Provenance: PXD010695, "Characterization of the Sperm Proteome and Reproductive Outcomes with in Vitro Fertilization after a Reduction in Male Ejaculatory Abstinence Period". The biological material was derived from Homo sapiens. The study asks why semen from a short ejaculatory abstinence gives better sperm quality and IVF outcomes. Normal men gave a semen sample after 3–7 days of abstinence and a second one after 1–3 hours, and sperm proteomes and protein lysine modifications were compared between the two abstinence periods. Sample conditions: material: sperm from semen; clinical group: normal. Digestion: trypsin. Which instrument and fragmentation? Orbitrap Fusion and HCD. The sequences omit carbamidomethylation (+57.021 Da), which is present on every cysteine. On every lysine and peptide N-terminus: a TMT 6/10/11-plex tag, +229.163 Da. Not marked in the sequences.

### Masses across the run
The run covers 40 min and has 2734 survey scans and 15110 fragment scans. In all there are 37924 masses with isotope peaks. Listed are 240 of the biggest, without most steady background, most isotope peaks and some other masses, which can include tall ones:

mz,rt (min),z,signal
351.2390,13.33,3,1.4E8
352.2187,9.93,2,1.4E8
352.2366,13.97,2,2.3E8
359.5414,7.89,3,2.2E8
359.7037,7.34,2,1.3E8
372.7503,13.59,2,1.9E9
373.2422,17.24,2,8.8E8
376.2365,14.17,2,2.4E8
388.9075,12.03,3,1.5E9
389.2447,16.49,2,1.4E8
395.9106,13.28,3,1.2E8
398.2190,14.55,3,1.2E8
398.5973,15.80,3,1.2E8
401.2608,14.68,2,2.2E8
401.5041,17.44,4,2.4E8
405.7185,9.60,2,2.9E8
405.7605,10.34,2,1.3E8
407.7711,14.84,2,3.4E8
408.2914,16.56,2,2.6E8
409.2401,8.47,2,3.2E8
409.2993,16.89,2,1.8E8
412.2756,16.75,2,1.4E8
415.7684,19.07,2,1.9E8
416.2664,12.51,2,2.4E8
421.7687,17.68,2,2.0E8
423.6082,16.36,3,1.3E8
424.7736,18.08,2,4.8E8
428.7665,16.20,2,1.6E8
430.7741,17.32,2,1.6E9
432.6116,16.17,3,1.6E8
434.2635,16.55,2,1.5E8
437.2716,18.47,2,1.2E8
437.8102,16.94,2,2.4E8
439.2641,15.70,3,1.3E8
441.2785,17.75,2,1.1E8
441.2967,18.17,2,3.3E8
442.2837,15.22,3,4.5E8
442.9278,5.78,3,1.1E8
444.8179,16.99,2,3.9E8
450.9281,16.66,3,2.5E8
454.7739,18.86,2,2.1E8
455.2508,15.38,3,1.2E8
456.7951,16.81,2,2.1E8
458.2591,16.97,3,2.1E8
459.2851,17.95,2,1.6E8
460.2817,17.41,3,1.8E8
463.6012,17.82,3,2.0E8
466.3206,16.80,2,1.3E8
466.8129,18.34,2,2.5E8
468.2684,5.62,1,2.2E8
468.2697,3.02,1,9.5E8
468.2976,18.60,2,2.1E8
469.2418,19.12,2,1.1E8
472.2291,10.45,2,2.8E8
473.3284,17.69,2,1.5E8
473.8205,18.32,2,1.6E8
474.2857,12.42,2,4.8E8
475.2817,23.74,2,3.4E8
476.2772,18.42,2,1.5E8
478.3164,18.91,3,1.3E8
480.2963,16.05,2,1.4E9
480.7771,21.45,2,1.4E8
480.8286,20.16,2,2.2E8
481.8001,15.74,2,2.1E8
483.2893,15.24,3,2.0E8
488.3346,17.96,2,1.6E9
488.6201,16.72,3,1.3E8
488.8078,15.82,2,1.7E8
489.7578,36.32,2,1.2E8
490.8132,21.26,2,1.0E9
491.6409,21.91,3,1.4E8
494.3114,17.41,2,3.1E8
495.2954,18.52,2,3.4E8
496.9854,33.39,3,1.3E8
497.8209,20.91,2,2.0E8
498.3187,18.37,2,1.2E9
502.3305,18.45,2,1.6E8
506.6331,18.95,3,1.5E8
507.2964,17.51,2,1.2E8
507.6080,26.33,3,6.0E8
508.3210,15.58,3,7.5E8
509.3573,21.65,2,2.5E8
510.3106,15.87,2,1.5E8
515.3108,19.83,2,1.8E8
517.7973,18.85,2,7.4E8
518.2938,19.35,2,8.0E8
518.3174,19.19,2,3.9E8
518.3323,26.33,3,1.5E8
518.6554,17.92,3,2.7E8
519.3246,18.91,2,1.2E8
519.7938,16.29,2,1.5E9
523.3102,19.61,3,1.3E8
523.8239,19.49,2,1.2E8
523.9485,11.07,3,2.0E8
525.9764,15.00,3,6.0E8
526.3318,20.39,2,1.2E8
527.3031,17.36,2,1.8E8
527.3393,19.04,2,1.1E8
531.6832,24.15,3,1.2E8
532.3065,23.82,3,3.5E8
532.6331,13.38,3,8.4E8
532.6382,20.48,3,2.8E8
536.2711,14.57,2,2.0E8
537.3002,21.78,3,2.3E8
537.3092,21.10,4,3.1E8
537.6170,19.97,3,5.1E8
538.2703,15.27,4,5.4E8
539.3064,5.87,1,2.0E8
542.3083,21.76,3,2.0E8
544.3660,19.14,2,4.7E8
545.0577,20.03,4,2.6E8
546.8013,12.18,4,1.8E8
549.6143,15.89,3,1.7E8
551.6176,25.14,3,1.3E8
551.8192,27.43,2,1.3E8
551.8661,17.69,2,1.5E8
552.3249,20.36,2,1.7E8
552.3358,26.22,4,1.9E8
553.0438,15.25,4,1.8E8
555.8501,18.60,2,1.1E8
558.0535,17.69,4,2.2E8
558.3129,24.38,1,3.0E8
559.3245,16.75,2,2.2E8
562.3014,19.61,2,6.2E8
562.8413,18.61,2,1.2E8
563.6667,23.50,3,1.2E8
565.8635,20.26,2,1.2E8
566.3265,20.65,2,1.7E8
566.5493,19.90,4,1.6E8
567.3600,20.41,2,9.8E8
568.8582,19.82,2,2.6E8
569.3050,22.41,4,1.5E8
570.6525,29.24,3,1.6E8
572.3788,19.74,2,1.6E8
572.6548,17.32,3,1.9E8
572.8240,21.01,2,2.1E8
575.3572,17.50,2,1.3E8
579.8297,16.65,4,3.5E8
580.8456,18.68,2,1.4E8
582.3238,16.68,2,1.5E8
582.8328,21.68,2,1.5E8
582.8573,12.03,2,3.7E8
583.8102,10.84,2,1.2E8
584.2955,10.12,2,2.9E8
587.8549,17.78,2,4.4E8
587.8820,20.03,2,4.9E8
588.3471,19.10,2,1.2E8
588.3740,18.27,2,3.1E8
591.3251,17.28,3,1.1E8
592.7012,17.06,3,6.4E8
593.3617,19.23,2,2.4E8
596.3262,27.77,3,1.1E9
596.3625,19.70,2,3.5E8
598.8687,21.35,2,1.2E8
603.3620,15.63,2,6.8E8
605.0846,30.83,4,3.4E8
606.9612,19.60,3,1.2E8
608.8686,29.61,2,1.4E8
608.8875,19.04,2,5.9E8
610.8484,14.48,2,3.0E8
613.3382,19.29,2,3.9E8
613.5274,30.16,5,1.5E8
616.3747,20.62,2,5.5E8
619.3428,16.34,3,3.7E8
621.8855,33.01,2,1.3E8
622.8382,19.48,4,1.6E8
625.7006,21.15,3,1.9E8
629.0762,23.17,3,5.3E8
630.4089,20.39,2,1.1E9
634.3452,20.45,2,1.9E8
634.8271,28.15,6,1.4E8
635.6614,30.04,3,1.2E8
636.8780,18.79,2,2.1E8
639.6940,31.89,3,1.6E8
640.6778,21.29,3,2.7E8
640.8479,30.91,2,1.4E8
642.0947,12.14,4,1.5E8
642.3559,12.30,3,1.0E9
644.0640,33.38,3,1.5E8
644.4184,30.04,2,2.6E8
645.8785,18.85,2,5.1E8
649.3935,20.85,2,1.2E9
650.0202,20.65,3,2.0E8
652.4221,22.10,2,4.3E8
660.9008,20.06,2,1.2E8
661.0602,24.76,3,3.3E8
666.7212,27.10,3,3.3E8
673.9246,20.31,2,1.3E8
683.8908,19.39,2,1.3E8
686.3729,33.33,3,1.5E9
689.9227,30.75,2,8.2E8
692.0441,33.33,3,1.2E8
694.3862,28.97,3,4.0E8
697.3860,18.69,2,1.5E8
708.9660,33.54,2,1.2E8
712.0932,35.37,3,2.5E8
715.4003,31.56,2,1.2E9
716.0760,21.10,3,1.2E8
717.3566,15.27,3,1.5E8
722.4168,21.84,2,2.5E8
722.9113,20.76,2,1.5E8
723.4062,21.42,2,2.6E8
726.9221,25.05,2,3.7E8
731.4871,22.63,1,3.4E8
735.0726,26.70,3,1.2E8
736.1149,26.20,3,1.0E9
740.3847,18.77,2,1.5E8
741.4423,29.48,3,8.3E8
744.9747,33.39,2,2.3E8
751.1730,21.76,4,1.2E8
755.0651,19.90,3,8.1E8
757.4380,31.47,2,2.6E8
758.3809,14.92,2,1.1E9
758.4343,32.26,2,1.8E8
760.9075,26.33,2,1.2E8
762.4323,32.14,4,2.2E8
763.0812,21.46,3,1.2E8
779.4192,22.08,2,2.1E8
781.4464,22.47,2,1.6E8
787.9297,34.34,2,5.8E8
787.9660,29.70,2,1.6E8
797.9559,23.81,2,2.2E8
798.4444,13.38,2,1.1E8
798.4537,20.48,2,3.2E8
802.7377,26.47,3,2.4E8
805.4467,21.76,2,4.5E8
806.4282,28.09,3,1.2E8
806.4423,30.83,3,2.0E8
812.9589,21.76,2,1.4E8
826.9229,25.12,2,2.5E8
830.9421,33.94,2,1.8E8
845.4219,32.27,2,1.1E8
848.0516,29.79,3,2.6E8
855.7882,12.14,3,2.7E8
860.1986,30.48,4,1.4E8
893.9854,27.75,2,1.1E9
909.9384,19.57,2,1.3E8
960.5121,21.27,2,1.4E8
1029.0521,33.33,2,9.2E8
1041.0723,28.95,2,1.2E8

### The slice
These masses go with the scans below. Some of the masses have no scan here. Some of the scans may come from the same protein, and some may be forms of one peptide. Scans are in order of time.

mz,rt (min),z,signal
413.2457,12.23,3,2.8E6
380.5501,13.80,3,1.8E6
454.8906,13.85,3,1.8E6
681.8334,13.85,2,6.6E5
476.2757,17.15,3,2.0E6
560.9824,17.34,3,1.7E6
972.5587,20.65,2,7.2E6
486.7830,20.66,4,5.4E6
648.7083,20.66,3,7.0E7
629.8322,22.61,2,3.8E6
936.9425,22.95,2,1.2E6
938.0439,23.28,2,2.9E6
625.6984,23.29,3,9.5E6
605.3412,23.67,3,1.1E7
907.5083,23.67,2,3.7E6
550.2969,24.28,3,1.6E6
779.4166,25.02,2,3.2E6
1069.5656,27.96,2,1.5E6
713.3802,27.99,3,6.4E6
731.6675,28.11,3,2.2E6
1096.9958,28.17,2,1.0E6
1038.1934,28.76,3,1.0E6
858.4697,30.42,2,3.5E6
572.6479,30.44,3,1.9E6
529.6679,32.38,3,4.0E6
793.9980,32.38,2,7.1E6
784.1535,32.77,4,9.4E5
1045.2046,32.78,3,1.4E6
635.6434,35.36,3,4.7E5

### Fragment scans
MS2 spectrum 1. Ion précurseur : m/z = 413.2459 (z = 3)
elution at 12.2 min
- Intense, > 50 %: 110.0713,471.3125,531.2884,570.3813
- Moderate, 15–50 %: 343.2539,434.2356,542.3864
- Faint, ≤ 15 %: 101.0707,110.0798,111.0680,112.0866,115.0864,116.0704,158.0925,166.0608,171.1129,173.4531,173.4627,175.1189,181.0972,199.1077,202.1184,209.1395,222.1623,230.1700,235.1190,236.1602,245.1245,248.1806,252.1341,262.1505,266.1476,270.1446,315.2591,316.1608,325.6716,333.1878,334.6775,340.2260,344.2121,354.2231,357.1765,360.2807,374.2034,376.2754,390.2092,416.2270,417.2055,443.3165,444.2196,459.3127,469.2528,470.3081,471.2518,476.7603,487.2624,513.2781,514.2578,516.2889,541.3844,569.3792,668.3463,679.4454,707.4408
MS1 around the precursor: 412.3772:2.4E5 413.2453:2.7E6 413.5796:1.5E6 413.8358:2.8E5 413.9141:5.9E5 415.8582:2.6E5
Proposed peptide: IQVHPTASR
Match probability: 0.99
Peak assignments: 101.07 [imm Q], 110.07 [imm H], 112.09 [imm R-NH3], 158.09 [y1-NH3], 171.11 [int PT-CO], 175.12 [y1], 181.10 [int PT-H2O], 199.11 [int PT], 230.17 [tag ion], 235.12 [int HP], 245.12 [y2-NH3], 252.13 [int PTA-H2O], 262.15 [y2], 266.15 [y5++], 270.14 [int PTA], 315.26 [a1], 316.16 [y3-NH3], 325.67 [y6-H2O++], 333.19 [y3], 334.68 [y6++], 343.25 [b1], 354.22 [b4++], 357.18 [int PTAS], 416.23 [y4-H2O], 417.21 [y4-NH3], 434.24 [y4], 443.32 [a2], 471.31 [b2], 513.28 [y5-H2O], 514.26 [y5-NH3], 531.29 [y5], 542.39 [a3], 570.38 [b3], 668.35 [y6], 679.45 [a4], 707.44 [b4]

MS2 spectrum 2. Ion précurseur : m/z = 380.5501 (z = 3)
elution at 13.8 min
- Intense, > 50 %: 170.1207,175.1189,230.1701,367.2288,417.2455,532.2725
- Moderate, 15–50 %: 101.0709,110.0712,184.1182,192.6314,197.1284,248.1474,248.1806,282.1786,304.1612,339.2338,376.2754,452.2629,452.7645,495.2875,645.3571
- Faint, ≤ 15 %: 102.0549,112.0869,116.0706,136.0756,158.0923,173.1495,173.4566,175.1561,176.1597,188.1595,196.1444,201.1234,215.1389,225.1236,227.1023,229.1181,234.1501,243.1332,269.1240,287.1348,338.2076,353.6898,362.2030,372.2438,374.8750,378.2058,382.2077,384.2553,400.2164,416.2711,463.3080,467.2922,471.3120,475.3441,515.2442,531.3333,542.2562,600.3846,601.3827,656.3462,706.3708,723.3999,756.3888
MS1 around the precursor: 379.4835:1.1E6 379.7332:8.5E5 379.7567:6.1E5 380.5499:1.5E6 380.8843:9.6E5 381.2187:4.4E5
Proposed peptide: HQLDLER
Match probability: 0.99
Peak assignments: 101.07 [imm Q], 102.05 [imm E], 110.07 [imm H], 112.09 [imm R-NH3], 158.09 [y1-NH3], 175.12 [y1], 184.12 [b1++], 201.12 [int LD-CO], 215.14 [int LE-CO], 225.12 [int LE-H2O], 229.12 [int LD], 230.17 [tag ion], 243.13 [int LE], 248.15 [b2++], 287.13 [y2-NH3], 304.16 [y2], 339.23 [a1], 353.69 [b4-NH3++], 362.20 [b4++], 367.23 [b1], 374.88 [precursor-NH3+++], 378.21 [y6-H2O++], 400.22 [y3-NH3], 417.25 [y3], 467.29 [a2], 495.29 [b2], 515.24 [y4-NH3], 532.27 [y4], 645.36 [y5], 706.37 [b4-NH3], 723.40 [b4], 756.39 [y6-NH3]

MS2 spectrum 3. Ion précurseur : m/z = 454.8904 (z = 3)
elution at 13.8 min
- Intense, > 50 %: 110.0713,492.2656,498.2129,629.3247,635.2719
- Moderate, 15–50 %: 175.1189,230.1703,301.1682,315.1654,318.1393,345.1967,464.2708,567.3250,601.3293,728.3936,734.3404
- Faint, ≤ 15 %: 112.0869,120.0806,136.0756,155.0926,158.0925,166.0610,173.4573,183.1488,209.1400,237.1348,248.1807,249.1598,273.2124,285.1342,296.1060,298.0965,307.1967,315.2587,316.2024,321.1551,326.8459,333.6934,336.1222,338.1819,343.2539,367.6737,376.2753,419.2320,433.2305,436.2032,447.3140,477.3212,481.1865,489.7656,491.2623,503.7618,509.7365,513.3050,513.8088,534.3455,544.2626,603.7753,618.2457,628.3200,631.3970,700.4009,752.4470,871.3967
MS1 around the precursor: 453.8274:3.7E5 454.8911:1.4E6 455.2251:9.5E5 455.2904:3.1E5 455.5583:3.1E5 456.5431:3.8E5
Proposed peptide: DFHVHCYR
Match probability: 0.99
Peak assignments: 110.07 [imm H], 112.09 [imm R-NH3], 120.08 [imm F], 136.08 [imm Y], 158.09 [y1-NH3], 175.12 [y1], 209.14 [int HV-CO], 230.17 [tag ion], 237.13 [int HV], 285.13 [int FH], 298.10 [int HC], 315.17 [b3++], 318.14 [y4++], 321.16 [y2-NH3], 338.18 [y2], 345.20 [b1], 367.67 [y5++], 433.23 [b5++], 436.20 [y6++], 464.27 [a2], 481.19 [y3-NH3], 492.27 [b2], 498.21 [y3], 509.74 [y7++], 601.33 [a3], 618.25 [y4-NH3], 629.32 [b3], 635.27 [y4], 700.40 [a4], 728.39 [b4], 734.34 [y5], 871.40 [y6]

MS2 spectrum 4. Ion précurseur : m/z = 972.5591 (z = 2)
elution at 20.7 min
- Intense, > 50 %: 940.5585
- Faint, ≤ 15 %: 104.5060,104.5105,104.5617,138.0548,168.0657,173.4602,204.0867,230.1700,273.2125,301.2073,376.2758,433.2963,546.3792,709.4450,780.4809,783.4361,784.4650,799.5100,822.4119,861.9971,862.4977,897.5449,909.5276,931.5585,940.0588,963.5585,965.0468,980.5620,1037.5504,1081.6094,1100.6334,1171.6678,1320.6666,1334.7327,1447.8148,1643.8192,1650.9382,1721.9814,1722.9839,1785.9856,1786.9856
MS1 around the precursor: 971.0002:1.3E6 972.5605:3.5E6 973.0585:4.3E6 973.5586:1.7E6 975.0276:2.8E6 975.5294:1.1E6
Proposed peptide: M[Oxidation]KETAEAYLGK
Match probability: 0.90
Peak assignments: 230.17 [tag ion], 376.28 [y1], 433.30 [y2], 546.38 [y3], 709.45 [y4], 780.48 [y5], 784.47 [y10++], 799.51 [b3-CH4SO], 909.53 [y6], 940.56 [precursor-CH4SO++], 963.56 [precursor-H2O++], 980.56 [y7], 1081.61 [y8], 1100.63 [b6-CH4SO], 1171.67 [b7-CH4SO], 1334.73 [b8-CH4SO], 1447.81 [b9-CH4SO]

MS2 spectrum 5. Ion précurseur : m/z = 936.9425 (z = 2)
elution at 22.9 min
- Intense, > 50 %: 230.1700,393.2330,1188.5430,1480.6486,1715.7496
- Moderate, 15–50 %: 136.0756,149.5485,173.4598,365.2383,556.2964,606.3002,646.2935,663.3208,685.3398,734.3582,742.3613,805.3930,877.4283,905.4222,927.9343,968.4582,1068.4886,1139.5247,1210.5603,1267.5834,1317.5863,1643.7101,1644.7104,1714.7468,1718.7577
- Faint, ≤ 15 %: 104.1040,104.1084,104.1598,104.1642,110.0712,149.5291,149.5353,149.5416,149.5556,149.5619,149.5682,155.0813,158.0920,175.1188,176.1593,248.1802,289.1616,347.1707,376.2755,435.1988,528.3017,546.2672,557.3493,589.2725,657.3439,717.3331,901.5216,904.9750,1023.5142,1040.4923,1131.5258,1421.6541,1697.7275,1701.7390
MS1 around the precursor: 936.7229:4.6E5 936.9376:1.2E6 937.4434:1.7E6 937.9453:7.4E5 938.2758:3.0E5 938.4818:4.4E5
Proposed peptide: YYEGYYAAGPGYGGR
Match probability: 0.99
Peak assignments: 136.08 [imm Y], 155.08 [int GP], 158.09 [y1-NH3], 175.12 [y1], 230.17 [tag ion], 289.16 [y3], 365.24 [a1], 393.23 [b1], 435.20 [y4-NH3], 528.30 [a2], 556.30 [b2], 589.27 [y6-NH3], 606.30 [y6], 646.29 [y7-NH3], 657.34 [a3], 663.32 [y7], 685.34 [b3], 717.33 [y8-NH3], 734.36 [y8], 742.36 [b4], 805.39 [y9], 877.43 [a5], 905.42 [b5], 927.93 [precursor-H2O++], 968.46 [y10], 1040.49 [a6], 1068.49 [b6], 1131.53 [y11], 1139.52 [b7], 1188.54 [y12], 1210.56 [b8], 1267.58 [b9], 1317.59 [y13], 1421.65 [b11], 1480.65 [y14]

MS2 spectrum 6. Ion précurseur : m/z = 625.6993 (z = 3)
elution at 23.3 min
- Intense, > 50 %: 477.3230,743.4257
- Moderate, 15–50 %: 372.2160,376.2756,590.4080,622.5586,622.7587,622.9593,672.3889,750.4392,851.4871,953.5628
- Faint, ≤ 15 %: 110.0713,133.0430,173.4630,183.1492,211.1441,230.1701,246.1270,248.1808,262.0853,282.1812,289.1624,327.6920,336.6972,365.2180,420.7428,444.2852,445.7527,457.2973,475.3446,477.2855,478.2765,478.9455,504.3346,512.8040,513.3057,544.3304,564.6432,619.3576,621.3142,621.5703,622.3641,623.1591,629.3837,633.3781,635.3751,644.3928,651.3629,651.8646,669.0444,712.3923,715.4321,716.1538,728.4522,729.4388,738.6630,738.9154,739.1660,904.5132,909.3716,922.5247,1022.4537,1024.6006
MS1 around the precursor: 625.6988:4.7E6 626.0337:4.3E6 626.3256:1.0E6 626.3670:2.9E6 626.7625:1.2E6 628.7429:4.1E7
Proposed peptide: VQSQAPLATCLTK
Match probability: 0.99
Peak assignments: 133.04 [imm C(cam)], 183.15 [int PL-CO], 211.14 [int PL], 230.17 [tag ion], 262.09 [int TC], 282.18 [int APL], 376.28 [y1], 457.30 [b2], 477.32 [y2], 544.33 [b3], 590.41 [y3], 644.39 [a4], 672.39 [b4], 715.43 [a5], 743.43 [b5], 750.44 [y4], 851.49 [y5], 904.51 [y6-H2O], 922.52 [y6], 953.56 [b7], 1024.60 [b8]

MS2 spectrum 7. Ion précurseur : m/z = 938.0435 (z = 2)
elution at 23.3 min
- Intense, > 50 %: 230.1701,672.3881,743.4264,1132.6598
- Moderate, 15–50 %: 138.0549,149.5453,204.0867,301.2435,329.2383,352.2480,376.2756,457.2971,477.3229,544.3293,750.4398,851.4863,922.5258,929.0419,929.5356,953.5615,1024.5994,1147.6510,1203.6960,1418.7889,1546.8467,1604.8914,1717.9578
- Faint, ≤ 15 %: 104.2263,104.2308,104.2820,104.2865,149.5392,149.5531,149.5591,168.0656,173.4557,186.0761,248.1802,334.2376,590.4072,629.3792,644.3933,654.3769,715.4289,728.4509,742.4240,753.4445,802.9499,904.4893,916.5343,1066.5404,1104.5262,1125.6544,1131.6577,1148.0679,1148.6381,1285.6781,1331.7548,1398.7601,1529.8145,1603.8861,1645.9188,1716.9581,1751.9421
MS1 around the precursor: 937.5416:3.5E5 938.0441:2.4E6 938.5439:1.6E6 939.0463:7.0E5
The same neutral mass as scan 6, in a different charge state and at about the same time. Shared peaks include scan 6's b7, b8, y1, y2, y3, y4, y5 and y6.
Proposed peptide: VQSQAPLATCLTK
Match probability: 0.99
Peak assignments: 230.17 [tag ion], 301.24 [a1], 329.24 [b1], 376.28 [y1], 457.30 [b2], 477.32 [y2], 544.33 [b3], 590.41 [y3], 644.39 [a4], 654.38 [b4-H2O], 672.39 [b4], 715.43 [a5], 743.43 [b5], 750.44 [y4], 851.49 [y5], 922.53 [y6], 929.04 [precursor-H2O++], 929.54 [precursor-NH3++], 953.56 [b7], 1024.60 [b8], 1125.65 [b9], 1132.66 [y8], 1203.70 [y9], 1285.68 [b10], 1331.75 [y10], 1398.76 [b11], 1418.79 [y11], 1529.81 [y12-NH3], 1546.85 [y12]

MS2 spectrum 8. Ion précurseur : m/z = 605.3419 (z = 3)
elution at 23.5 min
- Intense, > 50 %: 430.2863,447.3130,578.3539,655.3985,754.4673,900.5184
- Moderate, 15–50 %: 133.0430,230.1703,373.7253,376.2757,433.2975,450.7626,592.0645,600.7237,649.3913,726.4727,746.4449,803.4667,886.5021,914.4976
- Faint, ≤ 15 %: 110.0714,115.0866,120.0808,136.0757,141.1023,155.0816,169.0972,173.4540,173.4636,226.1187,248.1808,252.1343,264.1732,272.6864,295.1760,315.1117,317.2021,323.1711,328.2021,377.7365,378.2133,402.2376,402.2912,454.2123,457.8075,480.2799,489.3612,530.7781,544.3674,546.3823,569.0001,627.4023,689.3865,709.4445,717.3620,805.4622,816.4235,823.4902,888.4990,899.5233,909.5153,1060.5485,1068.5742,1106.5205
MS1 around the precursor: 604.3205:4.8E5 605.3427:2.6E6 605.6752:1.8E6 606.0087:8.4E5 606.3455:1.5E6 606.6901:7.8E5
Proposed peptide: SLPQVCPGPAMAK
Match probability: 0.99
Peak assignments: 133.04 [imm C(cam)], 141.10 [int PA-CO], 155.08 [int PG], 169.10 [int PA], 226.12 [int PQ], 230.17 [tag ion], 252.13 [int PGP], 315.11 [int CPG], 317.20 [b1], 323.17 [int PGPA], 373.73 [y5++], 376.28 [y1], 402.24 [y6++], 402.29 [a2], 430.29 [b2], 447.31 [y2], 450.76 [y7++], 454.21 [int PGPAM], 530.78 [y8++], 578.35 [y3], 627.40 [a4], 649.39 [y4], 655.40 [b4], 726.47 [a5], 746.44 [y5], 754.47 [b5], 803.47 [y6], 886.50 [a6], 900.52 [y7], 914.50 [b6], 1060.55 [y8], 1068.57 [b8]

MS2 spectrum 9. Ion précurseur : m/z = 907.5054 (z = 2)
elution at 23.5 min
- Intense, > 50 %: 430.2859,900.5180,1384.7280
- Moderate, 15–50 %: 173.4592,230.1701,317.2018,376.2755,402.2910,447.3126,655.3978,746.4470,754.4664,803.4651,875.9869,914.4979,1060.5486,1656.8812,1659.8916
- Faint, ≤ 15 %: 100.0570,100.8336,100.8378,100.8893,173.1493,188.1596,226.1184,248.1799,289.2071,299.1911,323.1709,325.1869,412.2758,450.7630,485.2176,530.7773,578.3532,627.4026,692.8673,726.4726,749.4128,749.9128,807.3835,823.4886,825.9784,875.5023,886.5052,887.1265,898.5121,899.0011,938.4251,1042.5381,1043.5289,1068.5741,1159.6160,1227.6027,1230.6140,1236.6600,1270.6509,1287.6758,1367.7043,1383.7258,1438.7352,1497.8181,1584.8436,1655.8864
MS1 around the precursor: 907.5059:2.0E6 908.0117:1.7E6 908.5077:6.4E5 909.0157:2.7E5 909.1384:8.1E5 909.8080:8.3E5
Same neutral mass as scan 8, at another charge and at about the same time. The peaks in common include that scan's y2, y3, y5, y6, y7, y7++, y8 and y8++.
Proposed peptide: SLPQVCPGPAMAK
Match probability: 0.99
Peak assignments: 226.12 [int PQ], 230.17 [tag ion], 289.21 [a1], 317.20 [b1], 323.17 [int PGPA], 325.19 [int PQV], 376.28 [y1], 402.29 [a2], 412.28 [b2-H2O], 430.29 [b2], 447.31 [y2], 450.76 [y7++], 485.22 [int PQVC], 530.78 [y8++], 578.35 [y3], 627.40 [a4], 655.40 [b4], 692.87 [y11++], 726.47 [a5], 746.45 [y5], 749.41 [y12++], 749.91 [y12++ isotope], 754.47 [b5], 803.47 [y6], 886.51 [a6], 899.00 [precursor-NH3++], 900.52 [y7], 914.50 [b6], 1043.53 [y8-NH3], 1060.55 [y8], 1068.57 [b8], 1159.62 [y9], 1236.66 [b10], 1270.65 [y10-NH3], 1287.68 [y10], 1367.70 [b11], 1384.73 [y11], 1438.74 [b12], 1497.82 [y12]

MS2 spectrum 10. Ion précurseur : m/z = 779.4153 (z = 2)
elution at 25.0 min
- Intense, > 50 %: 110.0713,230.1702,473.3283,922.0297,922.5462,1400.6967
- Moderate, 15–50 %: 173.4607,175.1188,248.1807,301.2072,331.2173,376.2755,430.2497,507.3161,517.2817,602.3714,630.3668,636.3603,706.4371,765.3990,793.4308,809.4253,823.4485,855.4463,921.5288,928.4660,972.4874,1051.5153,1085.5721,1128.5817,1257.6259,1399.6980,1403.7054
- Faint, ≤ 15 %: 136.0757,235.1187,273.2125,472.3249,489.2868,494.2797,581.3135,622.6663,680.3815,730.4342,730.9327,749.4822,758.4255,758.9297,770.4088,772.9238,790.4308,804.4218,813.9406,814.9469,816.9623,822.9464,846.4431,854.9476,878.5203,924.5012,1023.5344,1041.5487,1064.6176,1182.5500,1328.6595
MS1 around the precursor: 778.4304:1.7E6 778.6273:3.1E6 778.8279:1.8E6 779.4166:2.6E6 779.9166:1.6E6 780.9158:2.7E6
Proposed peptide: AESIYEEMK
Match probability: 0.99
Peak assignments: 136.08 [imm Y], 230.17 [tag ion], 273.21 [a1], 301.21 [b1], 376.28 [y1], 430.25 [b2], 489.29 [a3], 507.32 [y2], 517.28 [b3], 602.37 [a4], 630.37 [b4], 636.36 [y3], 765.40 [y4], 770.41 [precursor-H2O++], 793.43 [b5], 928.47 [y5], 1023.53 [y6-H2O], 1041.55 [y6], 1051.52 [b7], 1128.58 [y7], 1182.55 [b8], 1257.63 [y8]
Another precursor seems to contribute: TYSVEYLPK (2+, m/z 779.45): 473.33 [y2], 494.28 [b2], 581.31 [b3], 680.38 [b4], 809.43 [b5], 878.52 [y5], 972.49 [b6], 1064.62 [y7], 1085.57 [b7]

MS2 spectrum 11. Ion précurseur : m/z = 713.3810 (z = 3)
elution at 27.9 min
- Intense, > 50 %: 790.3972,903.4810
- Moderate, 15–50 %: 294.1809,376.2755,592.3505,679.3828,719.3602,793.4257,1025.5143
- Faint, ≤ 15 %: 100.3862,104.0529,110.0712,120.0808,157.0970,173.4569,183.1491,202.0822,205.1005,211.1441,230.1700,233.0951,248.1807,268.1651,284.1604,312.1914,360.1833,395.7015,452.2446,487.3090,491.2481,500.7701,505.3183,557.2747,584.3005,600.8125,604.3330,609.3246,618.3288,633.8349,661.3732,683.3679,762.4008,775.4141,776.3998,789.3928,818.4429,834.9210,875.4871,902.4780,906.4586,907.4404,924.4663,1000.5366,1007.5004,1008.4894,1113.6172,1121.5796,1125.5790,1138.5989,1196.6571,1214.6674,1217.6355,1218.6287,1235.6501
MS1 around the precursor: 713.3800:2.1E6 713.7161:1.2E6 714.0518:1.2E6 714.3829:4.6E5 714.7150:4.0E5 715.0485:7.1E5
Proposed peptide: TCIDALPLTMNSSEK
Match probability: 0.99
Peak assignments: 104.05 [imm M], 183.15 [int LP-CO], 202.08 [int NS], 205.10 [int TM-CO], 211.14 [int LP], 230.17 [tag ion], 233.10 [int TM], 294.18 [int PLT-H2O], 312.19 [int PLT], 376.28 [y1], 487.31 [y2-H2O], 491.25 [b2], 505.32 [y2], 557.27 [int PLTMN], 592.35 [y3], 604.33 [b3], 609.32 [y9-H2O++], 618.33 [y9++], 661.37 [y4-H2O], 679.38 [y4], 719.36 [b4], 762.40 [a5], 775.41 [y5-H2O], 776.40 [y5-NH3], 790.40 [b5], 793.43 [y5], 875.49 [a6], 903.48 [b6], 906.46 [y6-H2O], 907.44 [y6-NH3], 924.47 [y6], 1000.54 [b7], 1007.50 [y7-H2O], 1008.49 [y7-NH3], 1025.51 [y7], 1113.62 [b8], 1121.58 [y8-NH3], 1138.60 [y8], 1196.66 [b9-H2O], 1214.67 [b9], 1217.64 [y9-H2O], 1218.63 [y9-NH3], 1235.65 [y9]

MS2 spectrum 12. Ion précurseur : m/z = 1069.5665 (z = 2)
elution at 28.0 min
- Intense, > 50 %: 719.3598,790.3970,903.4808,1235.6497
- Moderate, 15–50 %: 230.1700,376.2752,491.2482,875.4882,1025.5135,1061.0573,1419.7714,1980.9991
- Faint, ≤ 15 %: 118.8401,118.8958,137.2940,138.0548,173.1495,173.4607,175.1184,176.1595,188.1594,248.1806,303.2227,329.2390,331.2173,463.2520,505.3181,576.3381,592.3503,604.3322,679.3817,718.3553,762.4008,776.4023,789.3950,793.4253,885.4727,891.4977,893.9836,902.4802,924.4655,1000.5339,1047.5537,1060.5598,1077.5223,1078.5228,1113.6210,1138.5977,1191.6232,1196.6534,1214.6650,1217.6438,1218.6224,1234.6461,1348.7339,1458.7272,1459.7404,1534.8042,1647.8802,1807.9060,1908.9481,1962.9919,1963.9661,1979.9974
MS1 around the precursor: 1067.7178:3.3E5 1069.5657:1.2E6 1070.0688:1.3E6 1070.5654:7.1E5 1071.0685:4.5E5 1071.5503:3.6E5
The same neutral mass as scan 11, at another charge and at about the same time. Shared peaks include that scan's y2, y3, y4, y5, y6, y7, y8 and y9.
Proposed peptide: TCIDALPLTMNSSEK
Match probability: 0.99
Peak assignments: 230.17 [tag ion], 303.22 [a1], 331.22 [b1], 376.28 [y1], 463.25 [a2], 491.25 [b2], 505.32 [y2], 576.34 [a3], 592.35 [y3], 604.33 [b3], 679.38 [y4], 719.36 [b4], 762.40 [a5], 776.40 [y5-NH3], 790.40 [b5], 793.43 [y5], 875.49 [a6], 885.47 [b6-H2O], 903.48 [b6], 924.47 [y6], 1000.53 [b7], 1025.51 [y7], 1060.56 [precursor-H2O++], 1061.06 [precursor-NH3++], 1113.62 [b8], 1138.60 [y8], 1196.65 [b9-H2O], 1214.67 [b9], 1217.64 [y9-H2O], 1218.62 [y9-NH3], 1235.65 [y9], 1348.73 [y10], 1419.77 [y11], 1459.74 [b11], 1534.80 [y12], 1647.88 [y13], 1807.91 [y14]

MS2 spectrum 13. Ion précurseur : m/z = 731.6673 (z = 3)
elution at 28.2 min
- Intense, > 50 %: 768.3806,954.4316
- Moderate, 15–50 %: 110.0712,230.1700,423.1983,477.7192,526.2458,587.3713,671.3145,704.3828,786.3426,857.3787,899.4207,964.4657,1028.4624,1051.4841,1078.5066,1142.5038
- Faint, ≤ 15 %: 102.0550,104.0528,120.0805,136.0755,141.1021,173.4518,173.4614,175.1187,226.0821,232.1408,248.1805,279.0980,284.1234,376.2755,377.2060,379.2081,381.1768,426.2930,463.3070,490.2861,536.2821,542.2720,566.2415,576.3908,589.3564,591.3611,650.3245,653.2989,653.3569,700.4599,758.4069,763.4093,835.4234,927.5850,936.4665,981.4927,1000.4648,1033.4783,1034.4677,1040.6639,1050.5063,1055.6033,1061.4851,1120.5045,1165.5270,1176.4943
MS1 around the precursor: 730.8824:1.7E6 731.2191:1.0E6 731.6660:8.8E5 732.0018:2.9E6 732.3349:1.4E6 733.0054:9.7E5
Proposed peptide: M[Oxidation]LYDMENPPADEYFGR
Match probability: 0.99
Peak assignments: 102.06 [imm E], 104.05 [imm M], 120.08 [imm F], 136.08 [imm Y], 175.12 [y1], 230.17 [tag ion], 232.14 [y2], 279.10 [int YD], 284.12 [int PAD], 377.21 [b1], 379.21 [y3], 381.18 [int PPAD], 426.29 [b2-CH4SO], 477.72 [y8++], 490.29 [b2], 526.25 [y9++], 542.27 [y4], 589.36 [b3-CH4SO], 653.30 [y5-H2O], 653.36 [b3], 671.31 [y5], 704.38 [b4-CH4SO], 768.38 [b4], 786.34 [y6], 835.42 [b5-CH4SO], 857.38 [y7], 899.42 [b5], 954.43 [y8], 964.47 [b6-CH4SO], 1000.46 [a6], 1028.46 [b6], 1033.48 [y9-H2O], 1051.48 [y9], 1078.51 [b7-CH4SO], 1142.50 [b7], 1165.53 [y10]

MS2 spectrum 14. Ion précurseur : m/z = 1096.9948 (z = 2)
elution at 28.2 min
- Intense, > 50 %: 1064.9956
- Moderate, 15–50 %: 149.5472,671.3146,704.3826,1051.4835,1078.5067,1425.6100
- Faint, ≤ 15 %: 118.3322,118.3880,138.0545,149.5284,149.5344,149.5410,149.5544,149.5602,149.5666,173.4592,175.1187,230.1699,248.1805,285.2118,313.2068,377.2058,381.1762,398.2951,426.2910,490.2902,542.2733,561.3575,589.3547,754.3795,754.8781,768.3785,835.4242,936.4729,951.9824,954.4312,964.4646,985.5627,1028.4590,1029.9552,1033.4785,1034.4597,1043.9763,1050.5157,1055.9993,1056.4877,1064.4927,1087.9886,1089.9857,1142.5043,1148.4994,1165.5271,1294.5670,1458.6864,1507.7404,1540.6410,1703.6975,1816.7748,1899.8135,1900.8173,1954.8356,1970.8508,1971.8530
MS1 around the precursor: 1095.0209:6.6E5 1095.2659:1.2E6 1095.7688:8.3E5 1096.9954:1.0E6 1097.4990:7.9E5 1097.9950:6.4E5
The same neutral mass as scan 13, in a different charge state and at about the same time. The peaks in common include scan 13's b6, b7, y1, y4, y5, y8, y9 and y10.
Proposed peptide: M[Oxidation]LYDMENPPADEYFGR
Match probability: 0.99
Peak assignments: 175.12 [y1], 230.17 [tag ion], 377.21 [b1], 381.18 [int PPAD], 426.29 [b2-CH4SO], 490.29 [b2], 542.27 [y4], 589.35 [b3-CH4SO], 671.31 [y5], 704.38 [b4-CH4SO], 768.38 [b4], 835.42 [b5-CH4SO], 954.43 [y8], 964.46 [b6-CH4SO], 1028.46 [b6], 1033.48 [y9-H2O], 1034.46 [y9-NH3], 1051.48 [y9], 1065.00 [precursor-CH4SO++], 1078.51 [b7-CH4SO], 1087.99 [precursor-H2O++], 1142.50 [b7], 1148.50 [y10-NH3], 1165.53 [y10], 1294.57 [y11], 1425.61 [y12], 1540.64 [y13], 1703.70 [y14], 1816.77 [y15]

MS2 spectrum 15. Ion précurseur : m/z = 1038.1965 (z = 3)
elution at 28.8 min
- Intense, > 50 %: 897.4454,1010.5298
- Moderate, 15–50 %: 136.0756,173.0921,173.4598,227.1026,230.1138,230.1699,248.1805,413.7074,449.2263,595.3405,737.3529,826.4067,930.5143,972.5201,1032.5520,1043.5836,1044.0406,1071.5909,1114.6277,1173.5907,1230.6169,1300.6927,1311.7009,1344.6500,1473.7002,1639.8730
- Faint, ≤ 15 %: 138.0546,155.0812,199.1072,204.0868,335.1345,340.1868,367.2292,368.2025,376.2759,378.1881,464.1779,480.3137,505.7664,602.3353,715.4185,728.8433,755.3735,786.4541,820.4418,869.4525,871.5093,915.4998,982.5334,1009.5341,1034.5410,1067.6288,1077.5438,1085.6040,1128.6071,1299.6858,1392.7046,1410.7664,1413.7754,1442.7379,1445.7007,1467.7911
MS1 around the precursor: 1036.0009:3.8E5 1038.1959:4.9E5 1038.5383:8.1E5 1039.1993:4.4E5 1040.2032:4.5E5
Proposed peptide: HIDCAAIYGNEPEIGEALKEDVGPG
Match probability: 0.99
Peak assignments: 136.08 [imm Y], 155.08 [y2-H2O], 173.09 [y2], 199.11 [int EP-CO], 227.10 [int EP], 230.11 [y3], 230.17 [tag ion], 335.13 [int YGN], 340.19 [int PEI], 367.23 [b1], 378.19 [b4++], 413.71 [b5++], 449.23 [b6++], 464.18 [int YGNE], 480.31 [b2], 505.77 [b7++], 595.34 [b3], 602.34 [int KED], 715.42 [int LKED], 728.84 [b11-NH3++], 737.35 [b11++], 755.37 [b4], 820.44 [y14++], 826.41 [b5], 869.45 [a6], 897.45 [b6], 930.51 [y7], 982.53 [a7], 1010.53 [b7], 1043.58 [y8], 1114.63 [y9], 1173.59 [b8], 1230.62 [b9], 1300.69 [y11], 1344.65 [b10], 1392.70 [b21++], 1413.78 [y12], 1445.70 [a11], 1473.70 [b11], 1639.87 [y14]

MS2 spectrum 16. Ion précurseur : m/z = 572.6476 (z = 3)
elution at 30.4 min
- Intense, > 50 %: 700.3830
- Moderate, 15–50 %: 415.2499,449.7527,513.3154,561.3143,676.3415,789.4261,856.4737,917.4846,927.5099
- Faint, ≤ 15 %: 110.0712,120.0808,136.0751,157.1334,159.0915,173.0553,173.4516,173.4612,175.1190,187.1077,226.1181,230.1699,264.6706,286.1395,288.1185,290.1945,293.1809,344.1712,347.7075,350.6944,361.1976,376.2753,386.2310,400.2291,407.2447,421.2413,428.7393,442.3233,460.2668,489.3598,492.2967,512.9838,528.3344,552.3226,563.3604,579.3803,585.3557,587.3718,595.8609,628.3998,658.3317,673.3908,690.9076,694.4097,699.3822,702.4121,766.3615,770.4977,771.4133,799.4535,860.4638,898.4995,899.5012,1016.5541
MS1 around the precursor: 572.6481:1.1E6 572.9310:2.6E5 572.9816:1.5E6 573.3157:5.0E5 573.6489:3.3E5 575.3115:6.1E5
Proposed peptide: GQLGDVGALDTVWR
Match probability: 0.99
Peak assignments: 159.09 [imm W], 173.06 [int GD], 175.12 [y1], 230.17 [tag ion], 286.14 [int LGD], 344.17 [y2-NH3], 361.20 [y2], 415.25 [b2], 460.27 [y3], 528.33 [b3], 561.31 [y4], 585.36 [b4], 658.33 [y5-H2O], 676.34 [y5], 700.38 [b5], 771.41 [y6-H2O], 789.43 [y6], 799.45 [b6], 856.47 [b7], 860.46 [y7], 917.48 [y8], 927.51 [b8], 1016.55 [y9]

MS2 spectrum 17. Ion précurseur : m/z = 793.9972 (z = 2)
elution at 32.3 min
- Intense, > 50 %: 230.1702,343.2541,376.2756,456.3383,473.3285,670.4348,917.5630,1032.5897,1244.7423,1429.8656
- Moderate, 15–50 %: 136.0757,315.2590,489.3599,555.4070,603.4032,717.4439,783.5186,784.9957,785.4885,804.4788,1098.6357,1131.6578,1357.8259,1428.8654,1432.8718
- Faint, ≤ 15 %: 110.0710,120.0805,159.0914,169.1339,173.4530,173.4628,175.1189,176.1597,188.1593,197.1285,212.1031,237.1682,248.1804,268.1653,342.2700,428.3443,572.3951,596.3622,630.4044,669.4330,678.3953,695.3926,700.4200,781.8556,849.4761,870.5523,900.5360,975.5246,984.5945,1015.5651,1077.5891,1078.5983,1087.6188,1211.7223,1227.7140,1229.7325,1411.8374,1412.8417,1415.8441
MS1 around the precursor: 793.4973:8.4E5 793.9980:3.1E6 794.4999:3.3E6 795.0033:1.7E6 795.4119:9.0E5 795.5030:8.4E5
Proposed peptide: ILVDISNNLK
Match probability: 0.99
Peak assignments: 230.17 [tag ion], 315.26 [a1], 343.25 [b1], 376.28 [y1], 428.34 [a2], 456.34 [b2], 489.36 [y2], 555.41 [b3], 603.40 [y3], 670.43 [b4], 700.42 [y4-NH3], 717.44 [y4], 783.52 [b5], 785.00 [precursor-H2O++], 785.49 [precursor-NH3++], 804.48 [y5], 870.55 [b6], 900.54 [y6-NH3], 917.56 [y6], 984.59 [b7], 1015.57 [y7-NH3], 1032.59 [y7], 1098.64 [b8], 1131.66 [y8], 1211.72 [b9], 1227.71 [y9-NH3], 1244.74 [y9]

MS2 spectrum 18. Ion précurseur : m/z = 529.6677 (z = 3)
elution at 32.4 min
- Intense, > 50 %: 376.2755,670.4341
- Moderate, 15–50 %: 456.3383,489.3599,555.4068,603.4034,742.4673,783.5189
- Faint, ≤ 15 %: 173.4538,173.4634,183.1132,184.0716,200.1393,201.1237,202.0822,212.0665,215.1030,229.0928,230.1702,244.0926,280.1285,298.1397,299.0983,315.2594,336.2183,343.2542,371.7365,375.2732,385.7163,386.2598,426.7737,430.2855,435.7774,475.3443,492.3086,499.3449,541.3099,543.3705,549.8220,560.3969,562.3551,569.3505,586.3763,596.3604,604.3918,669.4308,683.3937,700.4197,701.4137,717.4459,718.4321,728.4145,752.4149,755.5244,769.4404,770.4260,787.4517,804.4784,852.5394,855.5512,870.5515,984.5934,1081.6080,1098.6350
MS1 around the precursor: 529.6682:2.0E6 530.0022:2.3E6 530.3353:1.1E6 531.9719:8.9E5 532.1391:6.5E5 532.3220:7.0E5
The same neutral mass as scan 17, at another charge and at about the same time. The peaks in common include scan 17's b6, b7, b8, y1, y2, y3, y4 and y5.
Proposed peptide: ILVDISNNLK
Match probability: 0.99
Peak assignments: 183.11 [int IS-H2O], 184.07 [int SN-H2O], 201.12 [int IS], 202.08 [int SN], 215.10 [int VD], 229.09 [int NN], 230.17 [tag ion], 315.26 [a1], 343.25 [b1], 376.28 [y1], 456.34 [b2], 489.36 [y2], 555.41 [b3], 586.38 [y3-NH3], 603.40 [y3], 670.43 [b4], 700.42 [y4-NH3], 717.45 [y4], 755.52 [a5], 783.52 [b5], 787.45 [y5-NH3], 804.48 [y5], 852.54 [b6-H2O], 870.55 [b6], 984.59 [b7], 1081.61 [b8-NH3], 1098.64 [b8]

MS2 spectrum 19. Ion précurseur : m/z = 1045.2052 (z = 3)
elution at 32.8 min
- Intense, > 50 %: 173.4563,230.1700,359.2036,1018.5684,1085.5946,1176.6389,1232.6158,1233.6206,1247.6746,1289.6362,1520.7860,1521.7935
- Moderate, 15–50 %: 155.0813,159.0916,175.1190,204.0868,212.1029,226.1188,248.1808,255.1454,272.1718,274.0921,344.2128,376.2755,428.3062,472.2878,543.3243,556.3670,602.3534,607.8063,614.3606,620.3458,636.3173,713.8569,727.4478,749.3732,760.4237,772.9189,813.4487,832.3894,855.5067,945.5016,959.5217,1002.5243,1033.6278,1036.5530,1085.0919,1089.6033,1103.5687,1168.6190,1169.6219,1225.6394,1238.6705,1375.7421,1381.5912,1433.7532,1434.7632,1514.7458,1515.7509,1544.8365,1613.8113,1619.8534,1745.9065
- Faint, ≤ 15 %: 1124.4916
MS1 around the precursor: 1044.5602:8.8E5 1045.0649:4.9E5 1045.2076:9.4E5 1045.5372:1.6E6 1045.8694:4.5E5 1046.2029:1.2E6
Proposed peptide: VVQGM[Oxidation]GQGTEGPGAVSWASAYQLAALSPR
Match probability: 0.99
Peak assignments: 155.08 [int GP], 159.09 [imm W], 175.12 [y1], 212.10 [int GPG], 226.12 [int PGA], 230.17 [tag ion], 255.15 [y2-NH3], 272.17 [y2], 359.20 [y3], 428.31 [b2], 472.29 [y4], 543.32 [y5], 556.37 [b3], 614.36 [y6], 727.45 [y7], 760.42 [b5], 855.51 [y8], 945.50 [b7], 1002.52 [b8], 1018.57 [y9], 1089.60 [y10], 1103.57 [b9], 1168.62 [b10-CH4SO], 1169.62 [b10-CH4SO isotope], 1176.64 [y11], 1225.64 [b11-CH4SO], 1232.62 [b10], 1233.62 [b10 isotope], 1247.67 [y12], 1289.64 [b11], 1433.75 [y13], 1434.76 [y13 isotope], 1514.75 [b14], 1515.75 [b14 isotope], 1520.79 [y14], 1521.79 [y14 isotope], 1613.81 [b15], 1619.85 [y15]

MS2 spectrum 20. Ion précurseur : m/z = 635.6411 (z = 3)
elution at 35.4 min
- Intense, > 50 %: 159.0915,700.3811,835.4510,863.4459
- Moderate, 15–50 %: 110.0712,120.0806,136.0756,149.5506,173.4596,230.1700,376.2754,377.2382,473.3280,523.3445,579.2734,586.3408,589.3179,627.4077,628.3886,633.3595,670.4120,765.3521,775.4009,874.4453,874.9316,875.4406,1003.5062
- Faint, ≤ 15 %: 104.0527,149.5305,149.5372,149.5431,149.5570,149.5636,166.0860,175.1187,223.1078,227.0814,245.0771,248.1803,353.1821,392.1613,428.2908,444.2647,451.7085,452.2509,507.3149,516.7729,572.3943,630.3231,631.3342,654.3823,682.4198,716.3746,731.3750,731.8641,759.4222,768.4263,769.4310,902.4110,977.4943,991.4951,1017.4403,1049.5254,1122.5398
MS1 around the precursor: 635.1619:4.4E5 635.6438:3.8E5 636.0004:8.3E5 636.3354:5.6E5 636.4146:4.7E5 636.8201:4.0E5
Proposed peptide: FPDWLDHWMLCR
Match probability: 0.99
Peak assignments: 104.05 [imm M], 110.07 [imm H], 120.08 [imm F], 159.09 [imm W], 175.12 [y1], 230.17 [tag ion], 377.24 [b1], 451.71 [y6++], 579.27 [y4], 589.32 [b3], 765.35 [y5], 775.40 [b4], 902.41 [y6], 1003.51 [b6], 1017.44 [y7]

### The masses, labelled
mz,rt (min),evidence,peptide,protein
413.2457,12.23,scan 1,IQVHPTASR,IQCN
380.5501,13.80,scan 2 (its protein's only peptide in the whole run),HQLDLER,CAPN7 (rests on one peptide)
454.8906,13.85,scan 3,DFHVHCYR,LPP
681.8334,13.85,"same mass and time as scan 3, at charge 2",DFHVHCYR,LPP
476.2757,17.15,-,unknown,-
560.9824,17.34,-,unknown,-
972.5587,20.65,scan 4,M[Oxidation]KETAEAYLGK,HSPA5
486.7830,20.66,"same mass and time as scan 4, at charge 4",M[Oxidation]KETAEAYLGK,HSPA5
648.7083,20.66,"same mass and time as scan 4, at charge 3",M[Oxidation]KETAEAYLGK,HSPA5
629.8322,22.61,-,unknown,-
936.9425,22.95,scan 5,YYEGYYAAGPGYGGR,LPP
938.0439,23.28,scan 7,VQSQAPLATCLTK,IQCN
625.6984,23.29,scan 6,VQSQAPLATCLTK,IQCN
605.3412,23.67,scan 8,SLPQVCPGPAMAK,IQCN
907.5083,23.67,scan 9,SLPQVCPGPAMAK,IQCN
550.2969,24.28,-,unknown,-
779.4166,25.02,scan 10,AESIYEEMK,TRAPPC8
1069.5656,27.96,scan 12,TCIDALPLTMNSSEK,STEAP4
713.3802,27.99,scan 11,TCIDALPLTMNSSEK,STEAP4
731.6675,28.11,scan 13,M[Oxidation]LYDMENPPADEYFGR,LPP
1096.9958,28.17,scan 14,M[Oxidation]LYDMENPPADEYFGR,LPP
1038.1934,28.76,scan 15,HIDCAAIYGNEPEIGEALKEDVGPG,AKR1A1
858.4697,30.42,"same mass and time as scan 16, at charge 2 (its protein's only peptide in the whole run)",GQLGDVGALDTVWR,PTPN23 (rests on one peptide)
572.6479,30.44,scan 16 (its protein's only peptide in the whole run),GQLGDVGALDTVWR,PTPN23 (rests on one peptide)
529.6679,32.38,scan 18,ILVDISNNLK,STEAP4
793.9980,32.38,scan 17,ILVDISNNLK,STEAP4
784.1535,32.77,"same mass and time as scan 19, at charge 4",VVQGM[Oxidation]GQGTEGPGAVSWASAYQLAALSPR,IQCN
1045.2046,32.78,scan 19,VVQGM[Oxidation]GQGTEGPGAVSWASAYQLAALSPR,IQCN
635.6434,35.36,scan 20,FPDWLDHWMLCR,STEAP4

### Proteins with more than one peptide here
- Scans 1, 6, 7, 8, 9 and 19: 4 peptides of IQ domain-containing protein N (IQCN, Q9H0B3). These scans cover residues 403-411, 440-452, 729-741 and 1080-1108 of its 1180 residues.
- Scans 3, 5, 13 and 14: 3 peptides of Lipoma-preferred partner (LPP, Q93052). These scans cover residues 296-310, 400-415 and 561-568 of its 612 residues.
- Scans 11, 12, 17, 18 and 20: 3 peptides of Metalloreductase STEAP4 (STEAP4, Q687X5). These scans cover residues 4-18, 100-109 and 279-290 of its 459 residues.